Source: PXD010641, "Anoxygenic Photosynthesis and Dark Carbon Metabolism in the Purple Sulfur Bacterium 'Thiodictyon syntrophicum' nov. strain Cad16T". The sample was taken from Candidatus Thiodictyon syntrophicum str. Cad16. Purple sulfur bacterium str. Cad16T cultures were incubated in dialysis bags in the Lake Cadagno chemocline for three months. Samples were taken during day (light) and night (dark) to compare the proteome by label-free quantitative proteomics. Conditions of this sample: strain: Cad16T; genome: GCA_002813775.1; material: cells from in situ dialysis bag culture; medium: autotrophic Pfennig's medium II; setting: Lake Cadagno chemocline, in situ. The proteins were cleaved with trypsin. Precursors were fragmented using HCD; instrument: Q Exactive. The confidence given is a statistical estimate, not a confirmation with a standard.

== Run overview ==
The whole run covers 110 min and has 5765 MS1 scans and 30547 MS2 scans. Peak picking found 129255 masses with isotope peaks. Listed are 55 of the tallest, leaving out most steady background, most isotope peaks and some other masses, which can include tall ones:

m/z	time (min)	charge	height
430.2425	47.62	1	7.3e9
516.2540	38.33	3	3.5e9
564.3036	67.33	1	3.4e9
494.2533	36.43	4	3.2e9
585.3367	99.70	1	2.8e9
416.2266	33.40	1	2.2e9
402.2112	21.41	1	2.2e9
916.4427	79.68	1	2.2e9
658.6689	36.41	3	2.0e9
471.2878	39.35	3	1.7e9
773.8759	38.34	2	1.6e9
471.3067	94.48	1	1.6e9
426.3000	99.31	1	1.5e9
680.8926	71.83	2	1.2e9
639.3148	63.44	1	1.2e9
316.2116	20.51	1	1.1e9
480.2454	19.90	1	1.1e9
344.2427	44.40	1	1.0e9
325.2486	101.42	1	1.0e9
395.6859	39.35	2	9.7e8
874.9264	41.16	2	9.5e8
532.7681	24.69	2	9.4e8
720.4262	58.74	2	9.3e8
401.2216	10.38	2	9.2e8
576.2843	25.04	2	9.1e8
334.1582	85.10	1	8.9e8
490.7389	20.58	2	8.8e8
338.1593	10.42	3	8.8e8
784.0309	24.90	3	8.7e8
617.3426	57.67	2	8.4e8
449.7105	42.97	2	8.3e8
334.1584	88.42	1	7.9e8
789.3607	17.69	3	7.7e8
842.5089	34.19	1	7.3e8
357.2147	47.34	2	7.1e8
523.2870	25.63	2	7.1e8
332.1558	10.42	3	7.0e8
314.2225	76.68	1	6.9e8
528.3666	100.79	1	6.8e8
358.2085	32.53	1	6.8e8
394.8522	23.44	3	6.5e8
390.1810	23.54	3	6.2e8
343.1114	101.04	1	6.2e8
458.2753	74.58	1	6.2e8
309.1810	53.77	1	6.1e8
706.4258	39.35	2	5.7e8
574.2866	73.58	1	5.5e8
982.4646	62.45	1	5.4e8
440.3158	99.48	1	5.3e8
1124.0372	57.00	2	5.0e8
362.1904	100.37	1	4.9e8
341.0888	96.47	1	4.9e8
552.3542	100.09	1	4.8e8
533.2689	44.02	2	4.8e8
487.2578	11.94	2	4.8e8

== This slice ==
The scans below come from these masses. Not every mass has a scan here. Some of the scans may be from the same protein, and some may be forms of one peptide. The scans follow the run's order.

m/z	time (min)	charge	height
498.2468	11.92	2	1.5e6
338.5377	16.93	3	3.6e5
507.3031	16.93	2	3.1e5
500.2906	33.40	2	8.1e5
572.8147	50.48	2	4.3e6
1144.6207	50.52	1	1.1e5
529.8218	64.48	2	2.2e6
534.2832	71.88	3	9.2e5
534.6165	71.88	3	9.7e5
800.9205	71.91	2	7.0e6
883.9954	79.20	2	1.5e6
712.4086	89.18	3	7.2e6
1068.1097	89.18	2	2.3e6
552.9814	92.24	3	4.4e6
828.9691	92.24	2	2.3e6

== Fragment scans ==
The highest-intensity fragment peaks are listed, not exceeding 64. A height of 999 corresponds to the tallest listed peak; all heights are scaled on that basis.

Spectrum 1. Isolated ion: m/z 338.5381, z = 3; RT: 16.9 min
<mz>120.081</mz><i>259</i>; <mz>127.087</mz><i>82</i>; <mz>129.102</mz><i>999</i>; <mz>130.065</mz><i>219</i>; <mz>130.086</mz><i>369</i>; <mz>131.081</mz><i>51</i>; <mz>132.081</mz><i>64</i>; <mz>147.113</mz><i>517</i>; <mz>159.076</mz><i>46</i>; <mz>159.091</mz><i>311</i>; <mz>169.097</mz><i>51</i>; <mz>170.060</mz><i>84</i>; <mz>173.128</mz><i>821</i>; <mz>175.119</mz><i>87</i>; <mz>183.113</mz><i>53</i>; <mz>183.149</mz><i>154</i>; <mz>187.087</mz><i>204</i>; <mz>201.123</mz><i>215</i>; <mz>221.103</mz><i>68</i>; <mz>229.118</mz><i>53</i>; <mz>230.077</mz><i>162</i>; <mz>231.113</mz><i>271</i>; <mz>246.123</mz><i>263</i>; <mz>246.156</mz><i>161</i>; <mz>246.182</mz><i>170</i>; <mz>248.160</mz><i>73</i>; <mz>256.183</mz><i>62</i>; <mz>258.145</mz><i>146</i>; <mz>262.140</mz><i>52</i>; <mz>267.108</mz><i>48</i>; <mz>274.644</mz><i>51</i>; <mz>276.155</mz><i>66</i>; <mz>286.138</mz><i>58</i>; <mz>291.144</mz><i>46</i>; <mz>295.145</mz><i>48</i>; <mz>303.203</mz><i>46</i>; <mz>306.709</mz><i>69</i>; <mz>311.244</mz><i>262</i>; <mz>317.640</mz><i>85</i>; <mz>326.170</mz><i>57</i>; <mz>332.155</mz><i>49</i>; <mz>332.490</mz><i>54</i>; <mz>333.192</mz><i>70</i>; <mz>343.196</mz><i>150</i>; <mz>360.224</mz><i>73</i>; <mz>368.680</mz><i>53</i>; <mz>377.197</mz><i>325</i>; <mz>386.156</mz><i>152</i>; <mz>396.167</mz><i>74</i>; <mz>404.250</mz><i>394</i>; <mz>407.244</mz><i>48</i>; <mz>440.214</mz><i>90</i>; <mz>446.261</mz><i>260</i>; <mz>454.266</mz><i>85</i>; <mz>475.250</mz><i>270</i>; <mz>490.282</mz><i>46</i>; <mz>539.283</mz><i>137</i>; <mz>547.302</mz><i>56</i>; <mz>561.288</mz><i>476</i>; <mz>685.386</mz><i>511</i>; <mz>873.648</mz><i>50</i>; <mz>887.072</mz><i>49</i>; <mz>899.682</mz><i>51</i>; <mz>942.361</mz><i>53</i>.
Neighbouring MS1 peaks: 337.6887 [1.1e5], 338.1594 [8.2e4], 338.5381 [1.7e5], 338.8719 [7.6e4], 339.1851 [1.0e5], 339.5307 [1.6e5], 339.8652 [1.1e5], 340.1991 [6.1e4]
First choice: SLKPIDNVK
Chance of being right: 99%
Competing matches: none
From: Iron-sulfur cluster carrier protein (THSYN_05800, A0A2K8U545, Candidatus Thiodictyon)
Peak annotations:
- y1-H2O, 129.102
- y1-NH3, 130.086
- y1, 147.113
- a2, 173.128
- b2-H2O, 183.113
- b2, 201.123
- y2, 246.182
- int PID, 326.170
- y6++, 343.196
- y3, 360.224
- y7++, 407.244
- int PIDN, 440.214
- int KPID, 454.266
- y4, 475.250
- int PIDNV, 539.283
- y6, 685.386

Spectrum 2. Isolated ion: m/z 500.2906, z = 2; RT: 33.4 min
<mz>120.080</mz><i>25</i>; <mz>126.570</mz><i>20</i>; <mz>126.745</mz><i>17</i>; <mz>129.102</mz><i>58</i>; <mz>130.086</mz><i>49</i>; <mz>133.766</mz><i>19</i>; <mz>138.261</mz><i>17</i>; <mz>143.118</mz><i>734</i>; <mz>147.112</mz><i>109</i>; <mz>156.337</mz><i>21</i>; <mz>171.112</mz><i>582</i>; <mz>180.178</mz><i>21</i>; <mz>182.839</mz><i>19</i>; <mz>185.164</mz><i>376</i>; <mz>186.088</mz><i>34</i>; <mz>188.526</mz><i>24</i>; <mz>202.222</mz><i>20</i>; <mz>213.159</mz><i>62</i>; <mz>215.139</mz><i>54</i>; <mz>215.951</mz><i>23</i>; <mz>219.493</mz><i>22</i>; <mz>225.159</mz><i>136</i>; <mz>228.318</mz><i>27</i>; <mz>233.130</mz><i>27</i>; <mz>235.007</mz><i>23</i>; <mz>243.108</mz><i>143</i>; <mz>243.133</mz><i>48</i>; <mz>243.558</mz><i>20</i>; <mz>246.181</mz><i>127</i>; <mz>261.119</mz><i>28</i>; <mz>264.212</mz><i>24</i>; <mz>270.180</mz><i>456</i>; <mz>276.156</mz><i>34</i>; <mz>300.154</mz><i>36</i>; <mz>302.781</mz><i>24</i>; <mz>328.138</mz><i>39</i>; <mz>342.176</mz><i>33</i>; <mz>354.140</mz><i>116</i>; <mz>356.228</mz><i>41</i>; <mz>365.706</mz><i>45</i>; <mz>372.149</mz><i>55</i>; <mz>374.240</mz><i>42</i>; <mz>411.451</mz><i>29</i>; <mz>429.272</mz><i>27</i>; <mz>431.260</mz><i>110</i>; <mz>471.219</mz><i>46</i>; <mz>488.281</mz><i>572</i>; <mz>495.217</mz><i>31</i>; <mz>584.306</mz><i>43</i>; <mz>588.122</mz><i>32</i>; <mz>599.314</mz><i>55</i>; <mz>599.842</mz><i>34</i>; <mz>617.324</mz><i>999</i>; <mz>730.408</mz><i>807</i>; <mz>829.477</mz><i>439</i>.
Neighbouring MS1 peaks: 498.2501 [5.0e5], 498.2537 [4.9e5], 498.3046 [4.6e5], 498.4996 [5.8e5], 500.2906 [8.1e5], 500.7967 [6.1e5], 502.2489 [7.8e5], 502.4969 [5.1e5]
First choice: GIVIEGGQVK
Chance of being right: 90%
Competing matches: none
From: Iron-sulfur cluster carrier protein (THSYN_05800, A0A2K8U545, Candidatus Thiodictyon)
Peak annotations:
- y1-H2O, 129.102
- y1-NH3, 130.086
- a2, 143.118
- y1, 147.112
- b2, 171.112
- int IV-CO, 185.164
- int GQ, 186.088
- int IV, 213.159
- int IE-CO, 215.139
- int GGQ, 243.108
- int IE, 243.133
- y2, 246.181
- b3, 270.180
- int IEG, 300.154
- int GGQV, 342.176
- y3-H2O, 356.228
- y7++, 365.706
- int EGGQ, 372.149
- y3, 374.240
- y4, 431.260
- y5, 488.281
- y6-H2O, 599.314
- y6, 617.324
- y7, 730.408
- y8, 829.477

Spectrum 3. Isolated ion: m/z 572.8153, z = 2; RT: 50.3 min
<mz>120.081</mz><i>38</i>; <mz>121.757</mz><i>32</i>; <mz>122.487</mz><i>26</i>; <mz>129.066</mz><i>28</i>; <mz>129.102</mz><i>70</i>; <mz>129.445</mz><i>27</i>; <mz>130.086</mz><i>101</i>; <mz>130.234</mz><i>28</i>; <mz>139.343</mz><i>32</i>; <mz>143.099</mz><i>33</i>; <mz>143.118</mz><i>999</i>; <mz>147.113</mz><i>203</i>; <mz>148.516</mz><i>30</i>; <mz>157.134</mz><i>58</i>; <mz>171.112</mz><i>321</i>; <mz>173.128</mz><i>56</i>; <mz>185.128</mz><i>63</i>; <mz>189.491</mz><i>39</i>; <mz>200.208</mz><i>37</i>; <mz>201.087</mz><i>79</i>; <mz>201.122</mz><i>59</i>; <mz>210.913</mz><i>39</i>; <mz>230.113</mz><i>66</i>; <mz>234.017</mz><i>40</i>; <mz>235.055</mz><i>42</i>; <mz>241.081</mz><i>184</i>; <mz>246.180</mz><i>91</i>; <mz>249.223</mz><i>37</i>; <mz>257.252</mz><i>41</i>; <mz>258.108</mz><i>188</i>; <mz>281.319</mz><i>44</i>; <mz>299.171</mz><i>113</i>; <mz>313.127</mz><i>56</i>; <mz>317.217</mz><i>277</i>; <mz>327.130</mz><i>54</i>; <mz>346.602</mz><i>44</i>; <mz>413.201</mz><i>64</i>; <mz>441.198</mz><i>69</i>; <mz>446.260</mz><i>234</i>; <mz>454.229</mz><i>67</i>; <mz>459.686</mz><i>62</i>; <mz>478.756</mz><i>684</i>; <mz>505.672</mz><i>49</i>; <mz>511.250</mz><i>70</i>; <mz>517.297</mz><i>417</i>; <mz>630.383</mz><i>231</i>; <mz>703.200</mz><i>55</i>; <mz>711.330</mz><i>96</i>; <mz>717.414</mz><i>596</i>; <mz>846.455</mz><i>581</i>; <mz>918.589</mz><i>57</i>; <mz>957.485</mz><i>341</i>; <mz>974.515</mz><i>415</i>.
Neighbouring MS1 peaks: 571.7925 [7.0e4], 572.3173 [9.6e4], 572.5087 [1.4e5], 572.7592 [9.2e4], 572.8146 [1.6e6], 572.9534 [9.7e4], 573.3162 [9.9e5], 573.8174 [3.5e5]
First choice: GIQESLAEAVK
Chance of being right: 99%
Competing matches: none
From: Iron-sulfur cluster carrier protein (THSYN_05800, A0A2K8U545, Candidatus Thiodictyon)
Peak annotations:
- y1-H2O, 129.102
- y1-NH3, 130.086
- a2, 143.118
- y1, 147.113
- int LA-CO, 157.134
- b2, 171.112
- int SL-CO, 173.128
- int LA, 185.128
- int AE, 201.087
- int SL, 201.122
- int QE-CO, 230.113
- y2, 246.180
- int QE, 258.108
- b3, 299.171
- y3, 317.217
- y4, 446.260
- y9-H2O++, 478.756
- y5, 517.297
- y6, 630.383
- y7, 717.414
- y8, 846.455
- y9-NH3, 957.485
- y9, 974.515

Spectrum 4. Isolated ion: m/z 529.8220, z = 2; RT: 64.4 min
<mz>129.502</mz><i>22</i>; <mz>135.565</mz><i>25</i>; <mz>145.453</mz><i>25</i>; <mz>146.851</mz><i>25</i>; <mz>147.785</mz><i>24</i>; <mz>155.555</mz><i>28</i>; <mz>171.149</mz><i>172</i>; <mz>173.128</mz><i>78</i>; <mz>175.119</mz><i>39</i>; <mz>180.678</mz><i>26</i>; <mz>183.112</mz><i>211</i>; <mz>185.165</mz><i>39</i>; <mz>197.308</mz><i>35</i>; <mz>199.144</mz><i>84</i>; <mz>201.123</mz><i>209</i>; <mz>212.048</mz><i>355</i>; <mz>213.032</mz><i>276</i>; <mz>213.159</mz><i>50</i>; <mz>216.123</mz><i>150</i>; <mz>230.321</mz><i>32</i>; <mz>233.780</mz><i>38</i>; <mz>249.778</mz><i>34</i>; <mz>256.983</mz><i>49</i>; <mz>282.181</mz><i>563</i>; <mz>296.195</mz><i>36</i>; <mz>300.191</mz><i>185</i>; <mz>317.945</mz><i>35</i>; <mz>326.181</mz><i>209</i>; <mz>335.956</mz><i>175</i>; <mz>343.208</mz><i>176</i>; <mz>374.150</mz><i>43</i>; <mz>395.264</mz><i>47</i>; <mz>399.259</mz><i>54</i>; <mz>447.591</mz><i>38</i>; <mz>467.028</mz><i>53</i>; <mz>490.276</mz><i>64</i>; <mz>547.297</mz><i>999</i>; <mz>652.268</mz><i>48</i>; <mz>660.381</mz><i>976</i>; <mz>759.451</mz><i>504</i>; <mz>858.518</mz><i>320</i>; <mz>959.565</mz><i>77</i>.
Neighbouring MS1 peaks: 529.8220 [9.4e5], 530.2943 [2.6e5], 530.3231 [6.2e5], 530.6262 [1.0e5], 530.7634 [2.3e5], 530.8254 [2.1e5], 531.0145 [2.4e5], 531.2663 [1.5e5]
First choice: VTVVLGFPAR
Chance of being right: 99%
Competing matches: none
From: Iron-sulfur cluster carrier protein (THSYN_05800, A0A2K8U545, Candidatus Thiodictyon)
Peak annotations:
- int VV-CO, 171.149
- a2, 173.128
- y1, 175.119
- b2-H2O, 183.112
- int VL-CO, 185.165
- int VV, 199.144
- b2, 201.123
- int VL, 213.159
- b3-H2O, 282.181
- b3, 300.191
- y3-NH3, 326.181
- y3, 343.208
- b4, 399.259
- y4, 490.276
- y5, 547.297
- y6, 660.381
- y7, 759.451
- y8, 858.518
- y9, 959.565

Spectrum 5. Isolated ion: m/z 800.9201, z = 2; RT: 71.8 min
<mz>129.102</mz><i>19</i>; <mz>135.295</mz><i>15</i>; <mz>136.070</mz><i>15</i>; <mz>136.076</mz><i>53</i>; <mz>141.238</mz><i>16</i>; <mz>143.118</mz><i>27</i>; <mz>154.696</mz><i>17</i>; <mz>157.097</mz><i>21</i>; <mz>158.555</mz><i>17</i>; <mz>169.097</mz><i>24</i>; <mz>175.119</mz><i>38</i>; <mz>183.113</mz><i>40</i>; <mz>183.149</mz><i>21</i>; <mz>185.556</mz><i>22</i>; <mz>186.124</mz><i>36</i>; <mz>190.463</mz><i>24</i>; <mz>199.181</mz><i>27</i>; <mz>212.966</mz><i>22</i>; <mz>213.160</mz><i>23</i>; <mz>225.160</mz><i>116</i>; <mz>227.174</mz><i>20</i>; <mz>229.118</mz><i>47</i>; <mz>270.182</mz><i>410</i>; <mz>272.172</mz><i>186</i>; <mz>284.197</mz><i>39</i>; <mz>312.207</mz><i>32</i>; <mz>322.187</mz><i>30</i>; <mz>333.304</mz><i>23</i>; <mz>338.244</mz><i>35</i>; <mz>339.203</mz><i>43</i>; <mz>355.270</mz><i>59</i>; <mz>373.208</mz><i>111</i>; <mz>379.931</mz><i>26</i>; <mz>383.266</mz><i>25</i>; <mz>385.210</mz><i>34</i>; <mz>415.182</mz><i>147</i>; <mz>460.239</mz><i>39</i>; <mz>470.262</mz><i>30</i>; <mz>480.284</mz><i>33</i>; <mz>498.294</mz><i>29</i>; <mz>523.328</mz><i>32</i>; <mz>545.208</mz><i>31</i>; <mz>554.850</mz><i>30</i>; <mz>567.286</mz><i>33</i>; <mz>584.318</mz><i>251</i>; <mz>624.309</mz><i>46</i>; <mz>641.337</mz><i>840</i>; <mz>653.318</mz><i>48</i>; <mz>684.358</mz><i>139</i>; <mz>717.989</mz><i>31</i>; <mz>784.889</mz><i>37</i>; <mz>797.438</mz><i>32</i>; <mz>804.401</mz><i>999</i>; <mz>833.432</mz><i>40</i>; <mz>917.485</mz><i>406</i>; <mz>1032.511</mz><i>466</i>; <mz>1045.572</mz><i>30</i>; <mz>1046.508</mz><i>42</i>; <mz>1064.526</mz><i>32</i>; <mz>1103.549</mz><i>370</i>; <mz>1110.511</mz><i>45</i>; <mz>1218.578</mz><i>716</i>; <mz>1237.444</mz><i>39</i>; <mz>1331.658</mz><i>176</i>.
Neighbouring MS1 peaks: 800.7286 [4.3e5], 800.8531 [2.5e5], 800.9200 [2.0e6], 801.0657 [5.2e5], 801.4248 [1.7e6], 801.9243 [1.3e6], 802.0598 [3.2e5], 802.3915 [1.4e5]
First choice: VGLLDADIYGPSQPR
Chance of being right: 99%
Competing matches: none
From: Iron-sulfur cluster carrier protein (THSYN_05800, A0A2K8U545, Candidatus Thiodictyon)
Peak annotations:
- a2, 129.102
- immonium Y, 136.076
- b2, 157.097
- y1, 175.119
- int LL-CO, 199.181
- int LL, 227.174
- int LD, 229.118
- b3, 270.182
- y2, 272.172
- int GLL, 284.197
- a4, 355.270
- b4, 383.266
- int LDAD, 415.182
- b5-H2O, 480.284
- b5, 498.294
- y5-NH3, 567.286
- y5, 584.318
- y6-NH3, 624.309
- y6, 641.337
- b7, 684.358
- b8, 797.438
- y7, 804.401
- y8, 917.485
- y9, 1032.511
- y10, 1103.549
- y11, 1218.578
- y12, 1331.658

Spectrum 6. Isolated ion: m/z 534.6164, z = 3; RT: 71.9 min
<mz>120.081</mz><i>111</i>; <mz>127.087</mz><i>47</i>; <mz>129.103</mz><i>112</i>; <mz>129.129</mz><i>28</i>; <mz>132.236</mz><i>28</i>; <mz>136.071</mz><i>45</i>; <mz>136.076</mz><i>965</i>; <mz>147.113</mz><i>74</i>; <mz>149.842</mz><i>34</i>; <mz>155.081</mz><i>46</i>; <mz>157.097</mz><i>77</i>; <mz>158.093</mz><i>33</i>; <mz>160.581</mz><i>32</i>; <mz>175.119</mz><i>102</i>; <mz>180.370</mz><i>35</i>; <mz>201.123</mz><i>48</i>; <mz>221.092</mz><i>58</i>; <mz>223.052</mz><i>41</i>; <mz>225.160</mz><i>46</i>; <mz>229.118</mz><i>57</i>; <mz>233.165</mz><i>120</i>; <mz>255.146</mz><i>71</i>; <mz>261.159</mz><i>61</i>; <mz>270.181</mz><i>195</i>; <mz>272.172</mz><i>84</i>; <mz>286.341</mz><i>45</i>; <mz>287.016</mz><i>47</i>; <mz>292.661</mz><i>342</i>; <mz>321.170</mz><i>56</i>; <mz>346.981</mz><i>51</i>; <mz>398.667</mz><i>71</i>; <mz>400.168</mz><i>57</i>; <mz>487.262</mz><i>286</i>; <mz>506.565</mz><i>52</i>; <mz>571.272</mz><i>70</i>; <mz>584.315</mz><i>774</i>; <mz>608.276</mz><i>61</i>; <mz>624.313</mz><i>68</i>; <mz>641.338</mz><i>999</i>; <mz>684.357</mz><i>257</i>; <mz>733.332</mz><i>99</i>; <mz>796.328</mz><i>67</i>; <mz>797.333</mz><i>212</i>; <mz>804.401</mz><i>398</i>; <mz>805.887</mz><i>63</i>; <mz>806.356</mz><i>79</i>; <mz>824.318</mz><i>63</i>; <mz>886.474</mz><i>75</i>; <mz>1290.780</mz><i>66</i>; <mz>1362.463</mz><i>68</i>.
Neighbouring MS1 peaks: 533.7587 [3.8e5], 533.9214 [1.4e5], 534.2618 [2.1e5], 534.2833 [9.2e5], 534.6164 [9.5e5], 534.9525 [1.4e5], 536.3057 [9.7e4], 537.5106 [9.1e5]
First choice: VGLLDADIYGPSQPR isolated at M+1
Chance of being right: 99%
Competing matches: none
From: Iron-sulfur cluster carrier protein (THSYN_05800, A0A2K8U545, Candidatus Thiodictyon)
Peak annotations:
- int GP-CO, 127.087
- a2, 129.103
- immonium Y, 136.076
- int GP, 155.081
- b2, 157.097
- y1-NH3, 158.093
- y1, 175.119
- int LD-CO, 201.123
- int YG, 221.092
- int LD, 229.118
- y2-NH3, 255.146
- b3, 270.181
- y2, 272.172
- y5++, 292.661
- y6++, 321.170
- y4, 487.262
- y5, 584.315
- y6-NH3, 624.313
- y6, 641.338
- b7, 684.357
- y7, 804.401

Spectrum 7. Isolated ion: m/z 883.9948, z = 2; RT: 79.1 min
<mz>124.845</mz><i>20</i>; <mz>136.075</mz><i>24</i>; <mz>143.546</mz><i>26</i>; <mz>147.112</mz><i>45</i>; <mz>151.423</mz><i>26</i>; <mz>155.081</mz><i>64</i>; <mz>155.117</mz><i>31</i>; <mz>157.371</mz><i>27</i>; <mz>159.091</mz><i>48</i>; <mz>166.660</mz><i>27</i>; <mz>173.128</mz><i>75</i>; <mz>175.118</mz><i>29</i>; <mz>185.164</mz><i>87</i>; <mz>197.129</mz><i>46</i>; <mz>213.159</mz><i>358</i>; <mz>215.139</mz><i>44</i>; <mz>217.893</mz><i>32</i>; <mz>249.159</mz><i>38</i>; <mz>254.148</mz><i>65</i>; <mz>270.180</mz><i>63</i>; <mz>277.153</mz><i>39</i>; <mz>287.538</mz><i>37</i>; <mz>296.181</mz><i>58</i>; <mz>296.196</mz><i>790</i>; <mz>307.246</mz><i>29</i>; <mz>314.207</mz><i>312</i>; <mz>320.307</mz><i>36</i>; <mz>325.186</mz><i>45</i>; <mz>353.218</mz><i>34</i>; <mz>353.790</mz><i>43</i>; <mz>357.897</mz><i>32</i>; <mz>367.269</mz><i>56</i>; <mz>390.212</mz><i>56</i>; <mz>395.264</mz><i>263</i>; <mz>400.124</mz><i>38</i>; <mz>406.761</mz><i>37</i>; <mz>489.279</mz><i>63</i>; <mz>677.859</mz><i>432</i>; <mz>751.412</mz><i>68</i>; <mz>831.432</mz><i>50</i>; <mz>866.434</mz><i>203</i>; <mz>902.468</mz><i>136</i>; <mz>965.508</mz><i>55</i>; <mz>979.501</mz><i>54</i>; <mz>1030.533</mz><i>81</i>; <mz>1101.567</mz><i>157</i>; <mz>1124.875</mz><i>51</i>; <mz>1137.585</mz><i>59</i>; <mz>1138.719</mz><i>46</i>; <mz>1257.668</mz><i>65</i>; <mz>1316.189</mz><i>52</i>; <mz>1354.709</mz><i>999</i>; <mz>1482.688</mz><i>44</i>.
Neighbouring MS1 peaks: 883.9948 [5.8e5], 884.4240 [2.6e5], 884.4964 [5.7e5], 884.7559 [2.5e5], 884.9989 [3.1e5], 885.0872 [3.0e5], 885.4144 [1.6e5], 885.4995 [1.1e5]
First choice: VLTVPGVAQAQVDVGWK
Chance of being right: 99%
Competing matches: none
From: Iron-sulfur cluster carrier protein (THSYN_05800, A0A2K8U545, Candidatus Thiodictyon)
Peak annotations:
- y1, 147.112
- int PG, 155.081
- immonium W, 159.091
- a2, 185.164
- int VP, 197.129
- b2, 213.159
- int LT, 215.139
- int VPG, 254.148
- b3-H2O, 296.196
- b3, 314.207
- int PGVA, 325.186
- int VPGV, 353.218
- y3, 390.212
- b4-H2O, 395.264
- y4, 489.279
- y13++, 677.859
- y7, 831.432
- y8, 902.468
- y9, 1030.533
- y10, 1101.567
- y12, 1257.668
- y13, 1354.709

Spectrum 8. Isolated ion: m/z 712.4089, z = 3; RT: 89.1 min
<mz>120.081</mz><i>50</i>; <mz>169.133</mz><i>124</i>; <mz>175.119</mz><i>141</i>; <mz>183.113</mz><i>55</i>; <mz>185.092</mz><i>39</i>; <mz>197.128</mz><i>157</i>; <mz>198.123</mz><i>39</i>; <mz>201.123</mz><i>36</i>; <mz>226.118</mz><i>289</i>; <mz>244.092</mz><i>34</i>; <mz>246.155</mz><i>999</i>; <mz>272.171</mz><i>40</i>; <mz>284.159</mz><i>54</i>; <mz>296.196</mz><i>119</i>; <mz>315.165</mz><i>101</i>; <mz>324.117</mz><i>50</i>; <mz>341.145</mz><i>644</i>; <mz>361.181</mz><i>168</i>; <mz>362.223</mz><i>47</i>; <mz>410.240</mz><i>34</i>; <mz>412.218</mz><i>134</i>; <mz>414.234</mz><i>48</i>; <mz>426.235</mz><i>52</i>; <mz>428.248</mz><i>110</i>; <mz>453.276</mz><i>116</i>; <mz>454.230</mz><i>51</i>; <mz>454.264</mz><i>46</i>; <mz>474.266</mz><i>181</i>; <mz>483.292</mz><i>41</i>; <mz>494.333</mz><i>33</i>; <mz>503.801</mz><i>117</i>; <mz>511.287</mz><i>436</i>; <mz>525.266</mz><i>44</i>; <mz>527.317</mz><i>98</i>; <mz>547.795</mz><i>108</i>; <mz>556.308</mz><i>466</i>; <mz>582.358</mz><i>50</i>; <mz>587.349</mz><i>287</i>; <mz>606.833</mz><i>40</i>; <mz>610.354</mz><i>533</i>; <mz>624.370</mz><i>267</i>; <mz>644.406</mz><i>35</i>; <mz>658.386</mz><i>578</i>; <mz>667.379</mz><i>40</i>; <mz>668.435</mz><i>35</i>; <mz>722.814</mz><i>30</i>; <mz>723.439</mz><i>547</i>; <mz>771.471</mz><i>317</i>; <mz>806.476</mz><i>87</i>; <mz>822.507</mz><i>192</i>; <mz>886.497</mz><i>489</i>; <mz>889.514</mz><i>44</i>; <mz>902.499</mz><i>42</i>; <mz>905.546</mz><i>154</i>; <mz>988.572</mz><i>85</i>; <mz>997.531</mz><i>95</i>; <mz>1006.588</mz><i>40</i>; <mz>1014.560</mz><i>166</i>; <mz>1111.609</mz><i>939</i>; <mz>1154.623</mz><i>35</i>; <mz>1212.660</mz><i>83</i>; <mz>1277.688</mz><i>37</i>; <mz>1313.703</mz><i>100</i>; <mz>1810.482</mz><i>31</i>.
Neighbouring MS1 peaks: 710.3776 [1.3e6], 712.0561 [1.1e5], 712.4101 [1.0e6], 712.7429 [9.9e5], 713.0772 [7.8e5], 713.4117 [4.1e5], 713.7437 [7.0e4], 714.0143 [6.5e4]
First choice: VPVSGAVIVTTPQDIALLDAR
Chance of being right: 99%
Competing matches: none
From: Iron-sulfur cluster carrier protein (THSYN_05800, A0A2K8U545, Candidatus Thiodictyon)
Peak annotations:
- a2, 169.133
- y1, 175.119
- int VT-H2O, 183.113
- b2, 197.128
- int PQ-CO, 198.123
- int VT, 201.123
- int PQ, 226.118
- int QD, 244.092
- y2, 246.155
- int PVS, 284.159
- b3, 296.196
- int VSGA, 315.165
- int PQD, 341.145
- y3, 361.181
- int PVSGA, 412.218
- int PQDI, 454.230
- y4, 474.266
- a6, 483.292
- b6, 511.287
- int PQDIA, 525.266
- y10-NH3++, 547.795
- y10++, 556.308
- a7, 582.358
- y5, 587.349
- y11++, 606.833
- b7, 610.354
- y6, 658.386
- b8, 723.439
- y7, 771.471
- b9, 822.507
- y8, 886.497
- b10-H2O, 905.546
- y9-NH3, 997.531
- b11-H2O, 1006.588
- y9, 1014.560
- y10, 1111.609
- y11, 1212.660
- y12, 1313.703

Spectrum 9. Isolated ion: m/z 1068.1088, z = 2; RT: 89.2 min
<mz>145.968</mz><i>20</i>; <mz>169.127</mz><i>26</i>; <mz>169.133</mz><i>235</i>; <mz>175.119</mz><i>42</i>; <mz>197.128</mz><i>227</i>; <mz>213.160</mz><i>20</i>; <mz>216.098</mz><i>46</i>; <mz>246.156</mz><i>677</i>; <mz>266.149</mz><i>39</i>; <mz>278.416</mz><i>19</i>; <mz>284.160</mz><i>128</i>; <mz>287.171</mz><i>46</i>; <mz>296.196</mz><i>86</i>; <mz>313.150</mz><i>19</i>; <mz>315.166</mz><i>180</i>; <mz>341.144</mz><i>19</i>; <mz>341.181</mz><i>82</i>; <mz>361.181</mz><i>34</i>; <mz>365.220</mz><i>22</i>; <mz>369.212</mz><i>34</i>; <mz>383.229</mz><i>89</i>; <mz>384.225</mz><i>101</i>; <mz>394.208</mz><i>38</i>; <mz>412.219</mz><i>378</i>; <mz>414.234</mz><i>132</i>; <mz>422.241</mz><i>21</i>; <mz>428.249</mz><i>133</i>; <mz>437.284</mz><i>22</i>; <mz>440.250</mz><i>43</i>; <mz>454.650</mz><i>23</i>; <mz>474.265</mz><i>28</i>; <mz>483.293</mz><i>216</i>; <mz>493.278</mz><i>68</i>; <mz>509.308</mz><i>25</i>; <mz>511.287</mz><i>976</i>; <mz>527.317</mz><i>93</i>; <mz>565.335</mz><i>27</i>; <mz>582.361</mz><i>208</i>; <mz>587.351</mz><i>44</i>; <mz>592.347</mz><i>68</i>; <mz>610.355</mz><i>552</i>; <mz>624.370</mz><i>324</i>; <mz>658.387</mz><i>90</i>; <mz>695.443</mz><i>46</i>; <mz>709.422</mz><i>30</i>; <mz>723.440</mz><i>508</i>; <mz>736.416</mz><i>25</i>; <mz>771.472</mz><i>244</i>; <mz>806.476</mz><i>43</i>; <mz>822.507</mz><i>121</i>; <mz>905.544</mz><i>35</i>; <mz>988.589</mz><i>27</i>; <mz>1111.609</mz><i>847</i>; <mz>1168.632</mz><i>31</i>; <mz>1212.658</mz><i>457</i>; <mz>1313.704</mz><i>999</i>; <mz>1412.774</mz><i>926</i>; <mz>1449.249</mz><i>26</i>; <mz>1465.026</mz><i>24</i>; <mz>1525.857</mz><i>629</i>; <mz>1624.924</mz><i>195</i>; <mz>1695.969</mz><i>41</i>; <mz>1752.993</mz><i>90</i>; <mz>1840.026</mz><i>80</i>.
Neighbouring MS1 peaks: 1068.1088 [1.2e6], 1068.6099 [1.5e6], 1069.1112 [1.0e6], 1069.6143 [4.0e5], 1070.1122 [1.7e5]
The same neutral mass as scan 8, at another charge and at about the same time. The peaks in common include scan 8's y3, y4, y5, y6, y7, y10, y11 and y12.
First choice: VPVSGAVIVTTPQDIALLDAR
Chance of being right: 99%
Competing matches: none
From: Iron-sulfur cluster carrier protein (THSYN_05800, A0A2K8U545, Candidatus Thiodictyon)
Peak annotations:
- a2, 169.133
- y1, 175.119
- b2, 197.128
- int VI, 213.160
- int SGA, 216.098
- y2, 246.156
- int PVS-H2O, 266.149
- int PVS, 284.160
- b3, 296.196
- int VSGA, 315.166
- int PQD, 341.144
- int PVSG, 341.181
- y3, 361.181
- b4-H2O, 365.220
- b4, 383.229
- int PVSGA, 412.219
- b5-H2O, 422.241
- b5, 440.250
- y4, 474.265
- a6, 483.293
- b6-H2O, 493.278
- b6, 511.287
- a7, 582.361
- y5, 587.351
- b7-H2O, 592.347
- b7, 610.355
- y6, 658.387
- a8, 695.443
- b8, 723.440
- y7, 771.472
- b9, 822.507
- b10-H2O, 905.544
- y10, 1111.609
- y11, 1212.658
- y12, 1313.704
- y13, 1412.774
- y14, 1525.857
- y15, 1624.924
- y16, 1695.969
- y17, 1752.993
- y18, 1840.026

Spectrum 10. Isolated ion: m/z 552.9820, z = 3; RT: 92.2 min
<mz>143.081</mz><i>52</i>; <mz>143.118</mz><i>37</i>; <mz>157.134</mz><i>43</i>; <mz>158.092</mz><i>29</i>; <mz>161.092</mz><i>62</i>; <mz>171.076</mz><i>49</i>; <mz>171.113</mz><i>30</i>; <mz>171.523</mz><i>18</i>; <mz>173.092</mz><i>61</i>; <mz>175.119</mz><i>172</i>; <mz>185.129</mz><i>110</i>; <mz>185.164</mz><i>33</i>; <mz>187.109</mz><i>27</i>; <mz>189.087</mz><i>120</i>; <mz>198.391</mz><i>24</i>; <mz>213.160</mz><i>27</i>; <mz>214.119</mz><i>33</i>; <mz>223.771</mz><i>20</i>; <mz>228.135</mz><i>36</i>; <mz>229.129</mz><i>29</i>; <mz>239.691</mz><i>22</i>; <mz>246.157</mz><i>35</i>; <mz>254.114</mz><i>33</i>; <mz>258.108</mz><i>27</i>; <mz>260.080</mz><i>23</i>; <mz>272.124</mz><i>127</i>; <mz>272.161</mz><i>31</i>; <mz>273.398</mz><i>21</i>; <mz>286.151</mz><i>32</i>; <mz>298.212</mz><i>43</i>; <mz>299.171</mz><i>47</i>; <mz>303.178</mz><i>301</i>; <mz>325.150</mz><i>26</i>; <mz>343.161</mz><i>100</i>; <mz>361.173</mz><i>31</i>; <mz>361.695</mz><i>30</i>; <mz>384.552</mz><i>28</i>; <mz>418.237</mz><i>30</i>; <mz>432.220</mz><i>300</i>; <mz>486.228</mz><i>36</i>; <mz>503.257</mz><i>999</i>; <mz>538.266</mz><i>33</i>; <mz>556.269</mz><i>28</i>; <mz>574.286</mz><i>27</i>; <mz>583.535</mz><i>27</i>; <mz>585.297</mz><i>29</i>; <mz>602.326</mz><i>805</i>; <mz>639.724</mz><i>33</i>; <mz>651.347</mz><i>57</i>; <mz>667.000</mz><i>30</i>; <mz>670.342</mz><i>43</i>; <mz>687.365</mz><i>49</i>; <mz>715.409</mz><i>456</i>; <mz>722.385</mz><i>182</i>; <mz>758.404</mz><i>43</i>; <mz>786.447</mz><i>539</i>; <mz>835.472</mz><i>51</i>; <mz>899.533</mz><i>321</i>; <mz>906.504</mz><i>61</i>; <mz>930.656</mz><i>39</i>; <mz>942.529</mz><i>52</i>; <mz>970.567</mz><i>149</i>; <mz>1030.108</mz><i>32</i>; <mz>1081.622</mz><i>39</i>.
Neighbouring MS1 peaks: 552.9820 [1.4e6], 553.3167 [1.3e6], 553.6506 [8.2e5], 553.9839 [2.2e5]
First choice: STTAVNLALALVAEGAR
Chance of being right: 99%
Competing matches: none
From: Iron-sulfur cluster carrier protein (THSYN_05800, A0A2K8U545, Candidatus Thiodictyon)
Peak annotations:
- int AV-CO, 143.118
- int LA-CO, 157.134
- y1-NH3, 158.092
- a2, 161.092
- b2-H2O, 171.076
- int AV, 171.113
- int TA, 173.092
- y1, 175.119
- int LA, 185.129
- int LV-CO, 185.164
- b2, 189.087
- int LV, 213.160
- int VN, 214.119
- int NL, 228.135
- y2-NH3, 229.129
- y2, 246.157
- int AEG, 258.108
- b3-H2O, 272.124
- int TAV, 272.161
- y3-NH3, 286.151
- int LAL, 298.212
- int NLA, 299.171
- y3, 303.178
- b4-H2O, 343.161
- b4, 361.173
- y4, 432.220
- y5-NH3, 486.228
- y5, 503.257
- b6-H2O, 556.269
- b6, 574.286
- y6-NH3, 585.297
- y6, 602.326
- b7-NH3, 670.342
- b7, 687.365
- y7, 715.409
- b8, 758.404
- y8, 786.447
- y9, 899.533
- b10, 942.529
- y10, 970.567

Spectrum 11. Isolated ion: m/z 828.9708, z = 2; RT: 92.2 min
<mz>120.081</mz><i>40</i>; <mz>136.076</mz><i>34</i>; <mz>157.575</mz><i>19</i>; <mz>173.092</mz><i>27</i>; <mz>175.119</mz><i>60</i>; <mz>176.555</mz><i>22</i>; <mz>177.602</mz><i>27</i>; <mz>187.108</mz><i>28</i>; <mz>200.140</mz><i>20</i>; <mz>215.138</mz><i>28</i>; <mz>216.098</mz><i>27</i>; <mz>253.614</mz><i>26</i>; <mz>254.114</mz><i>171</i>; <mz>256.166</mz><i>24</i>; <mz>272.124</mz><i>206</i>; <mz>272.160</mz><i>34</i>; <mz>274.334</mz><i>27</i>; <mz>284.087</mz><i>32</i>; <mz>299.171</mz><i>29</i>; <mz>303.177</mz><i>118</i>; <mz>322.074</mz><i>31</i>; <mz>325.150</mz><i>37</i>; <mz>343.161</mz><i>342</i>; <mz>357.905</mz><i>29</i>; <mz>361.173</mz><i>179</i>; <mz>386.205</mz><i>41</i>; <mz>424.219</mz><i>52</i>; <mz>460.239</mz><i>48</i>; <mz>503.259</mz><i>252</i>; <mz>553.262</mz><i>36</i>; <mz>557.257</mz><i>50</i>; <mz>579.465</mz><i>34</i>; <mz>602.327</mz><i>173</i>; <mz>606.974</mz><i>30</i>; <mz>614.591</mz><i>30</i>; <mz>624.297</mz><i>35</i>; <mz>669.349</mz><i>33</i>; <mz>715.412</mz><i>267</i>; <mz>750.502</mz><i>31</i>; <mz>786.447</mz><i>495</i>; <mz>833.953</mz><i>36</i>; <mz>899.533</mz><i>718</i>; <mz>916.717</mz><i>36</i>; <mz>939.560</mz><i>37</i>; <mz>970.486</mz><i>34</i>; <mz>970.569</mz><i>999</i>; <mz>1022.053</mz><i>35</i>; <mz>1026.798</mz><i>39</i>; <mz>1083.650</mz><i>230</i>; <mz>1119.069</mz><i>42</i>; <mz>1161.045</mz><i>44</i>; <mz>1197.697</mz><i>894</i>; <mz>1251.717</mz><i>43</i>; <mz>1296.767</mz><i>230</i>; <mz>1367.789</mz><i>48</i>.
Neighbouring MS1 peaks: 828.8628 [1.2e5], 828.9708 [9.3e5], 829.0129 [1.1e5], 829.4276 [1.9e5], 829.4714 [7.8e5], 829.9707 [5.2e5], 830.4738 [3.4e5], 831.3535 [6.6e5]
The same neutral mass as scan 10, in a different charge state and at about the same time. The peaks in common include that scan's y1, y3, y5, y6, y7, y8, y9 and y10.
First choice: STTAVNLALALVAEGAR
Chance of being right: 99%
Competing matches: none
From: Iron-sulfur cluster carrier protein (THSYN_05800, A0A2K8U545, Candidatus Thiodictyon)
Peak annotations:
- int TA, 173.092
- y1, 175.119
- int ALA, 256.166
- b3-H2O, 272.124
- int TAV, 272.160
- int NLA, 299.171
- y3, 303.177
- b4-H2O, 343.161
- b4, 361.173
- int TAVN, 386.205
- b5, 460.239
- y5, 503.259
- b6-NH3, 557.257
- y6, 602.327
- y7, 715.412
- y8, 786.447
- y9, 899.533
- y10, 970.569
- y11, 1083.650
- y12, 1197.697
- y13, 1296.767

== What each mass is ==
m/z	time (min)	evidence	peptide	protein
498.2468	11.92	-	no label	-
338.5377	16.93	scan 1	SLKPIDNVK	Iron-sulfur cluster carrier protein (A0A2K8U545)
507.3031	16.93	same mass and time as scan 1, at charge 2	SLKPIDNVK	Iron-sulfur cluster carrier protein (A0A2K8U545)
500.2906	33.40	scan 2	GIVIEGGQVK	Iron-sulfur cluster carrier protein (A0A2K8U545)
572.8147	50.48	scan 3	GIQESLAEAVK	Iron-sulfur cluster carrier protein (A0A2K8U545)
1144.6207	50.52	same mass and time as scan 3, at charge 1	GIQESLAEAVK	Iron-sulfur cluster carrier protein (A0A2K8U545)
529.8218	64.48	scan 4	VTVVLGFPAR	Iron-sulfur cluster carrier protein (A0A2K8U545)
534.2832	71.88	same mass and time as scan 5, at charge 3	VGLLDADIYGPSQPR	Iron-sulfur cluster carrier protein (A0A2K8U545)
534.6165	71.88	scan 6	VGLLDADIYGPSQPR isolated at M+1	Iron-sulfur cluster carrier protein (A0A2K8U545)
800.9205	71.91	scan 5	VGLLDADIYGPSQPR	Iron-sulfur cluster carrier protein (A0A2K8U545)
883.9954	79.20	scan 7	VLTVPGVAQAQVDVGWK	Iron-sulfur cluster carrier protein (A0A2K8U545)
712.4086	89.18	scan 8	VPVSGAVIVTTPQDIALLDAR	Iron-sulfur cluster carrier protein (A0A2K8U545)
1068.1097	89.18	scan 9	VPVSGAVIVTTPQDIALLDAR	Iron-sulfur cluster carrier protein (A0A2K8U545)
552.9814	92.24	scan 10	STTAVNLALALVAEGAR	Iron-sulfur cluster carrier protein (A0A2K8U545)
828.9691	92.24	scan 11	STTAVNLALALVAEGAR	Iron-sulfur cluster carrier protein (A0A2K8U545)

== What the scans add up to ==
- Scans 1, 2, 3, 4, 5, 6, 7, 8, 9, 10 and 11: 8 peptides of Iron-sulfur cluster carrier protein (THSYN_05800, A0A2K8U545, Candidatus Thiodictyon). These scans cover residues 33-63, 66-82, 91-99, 114-145 and 229-249 of its 363 residues.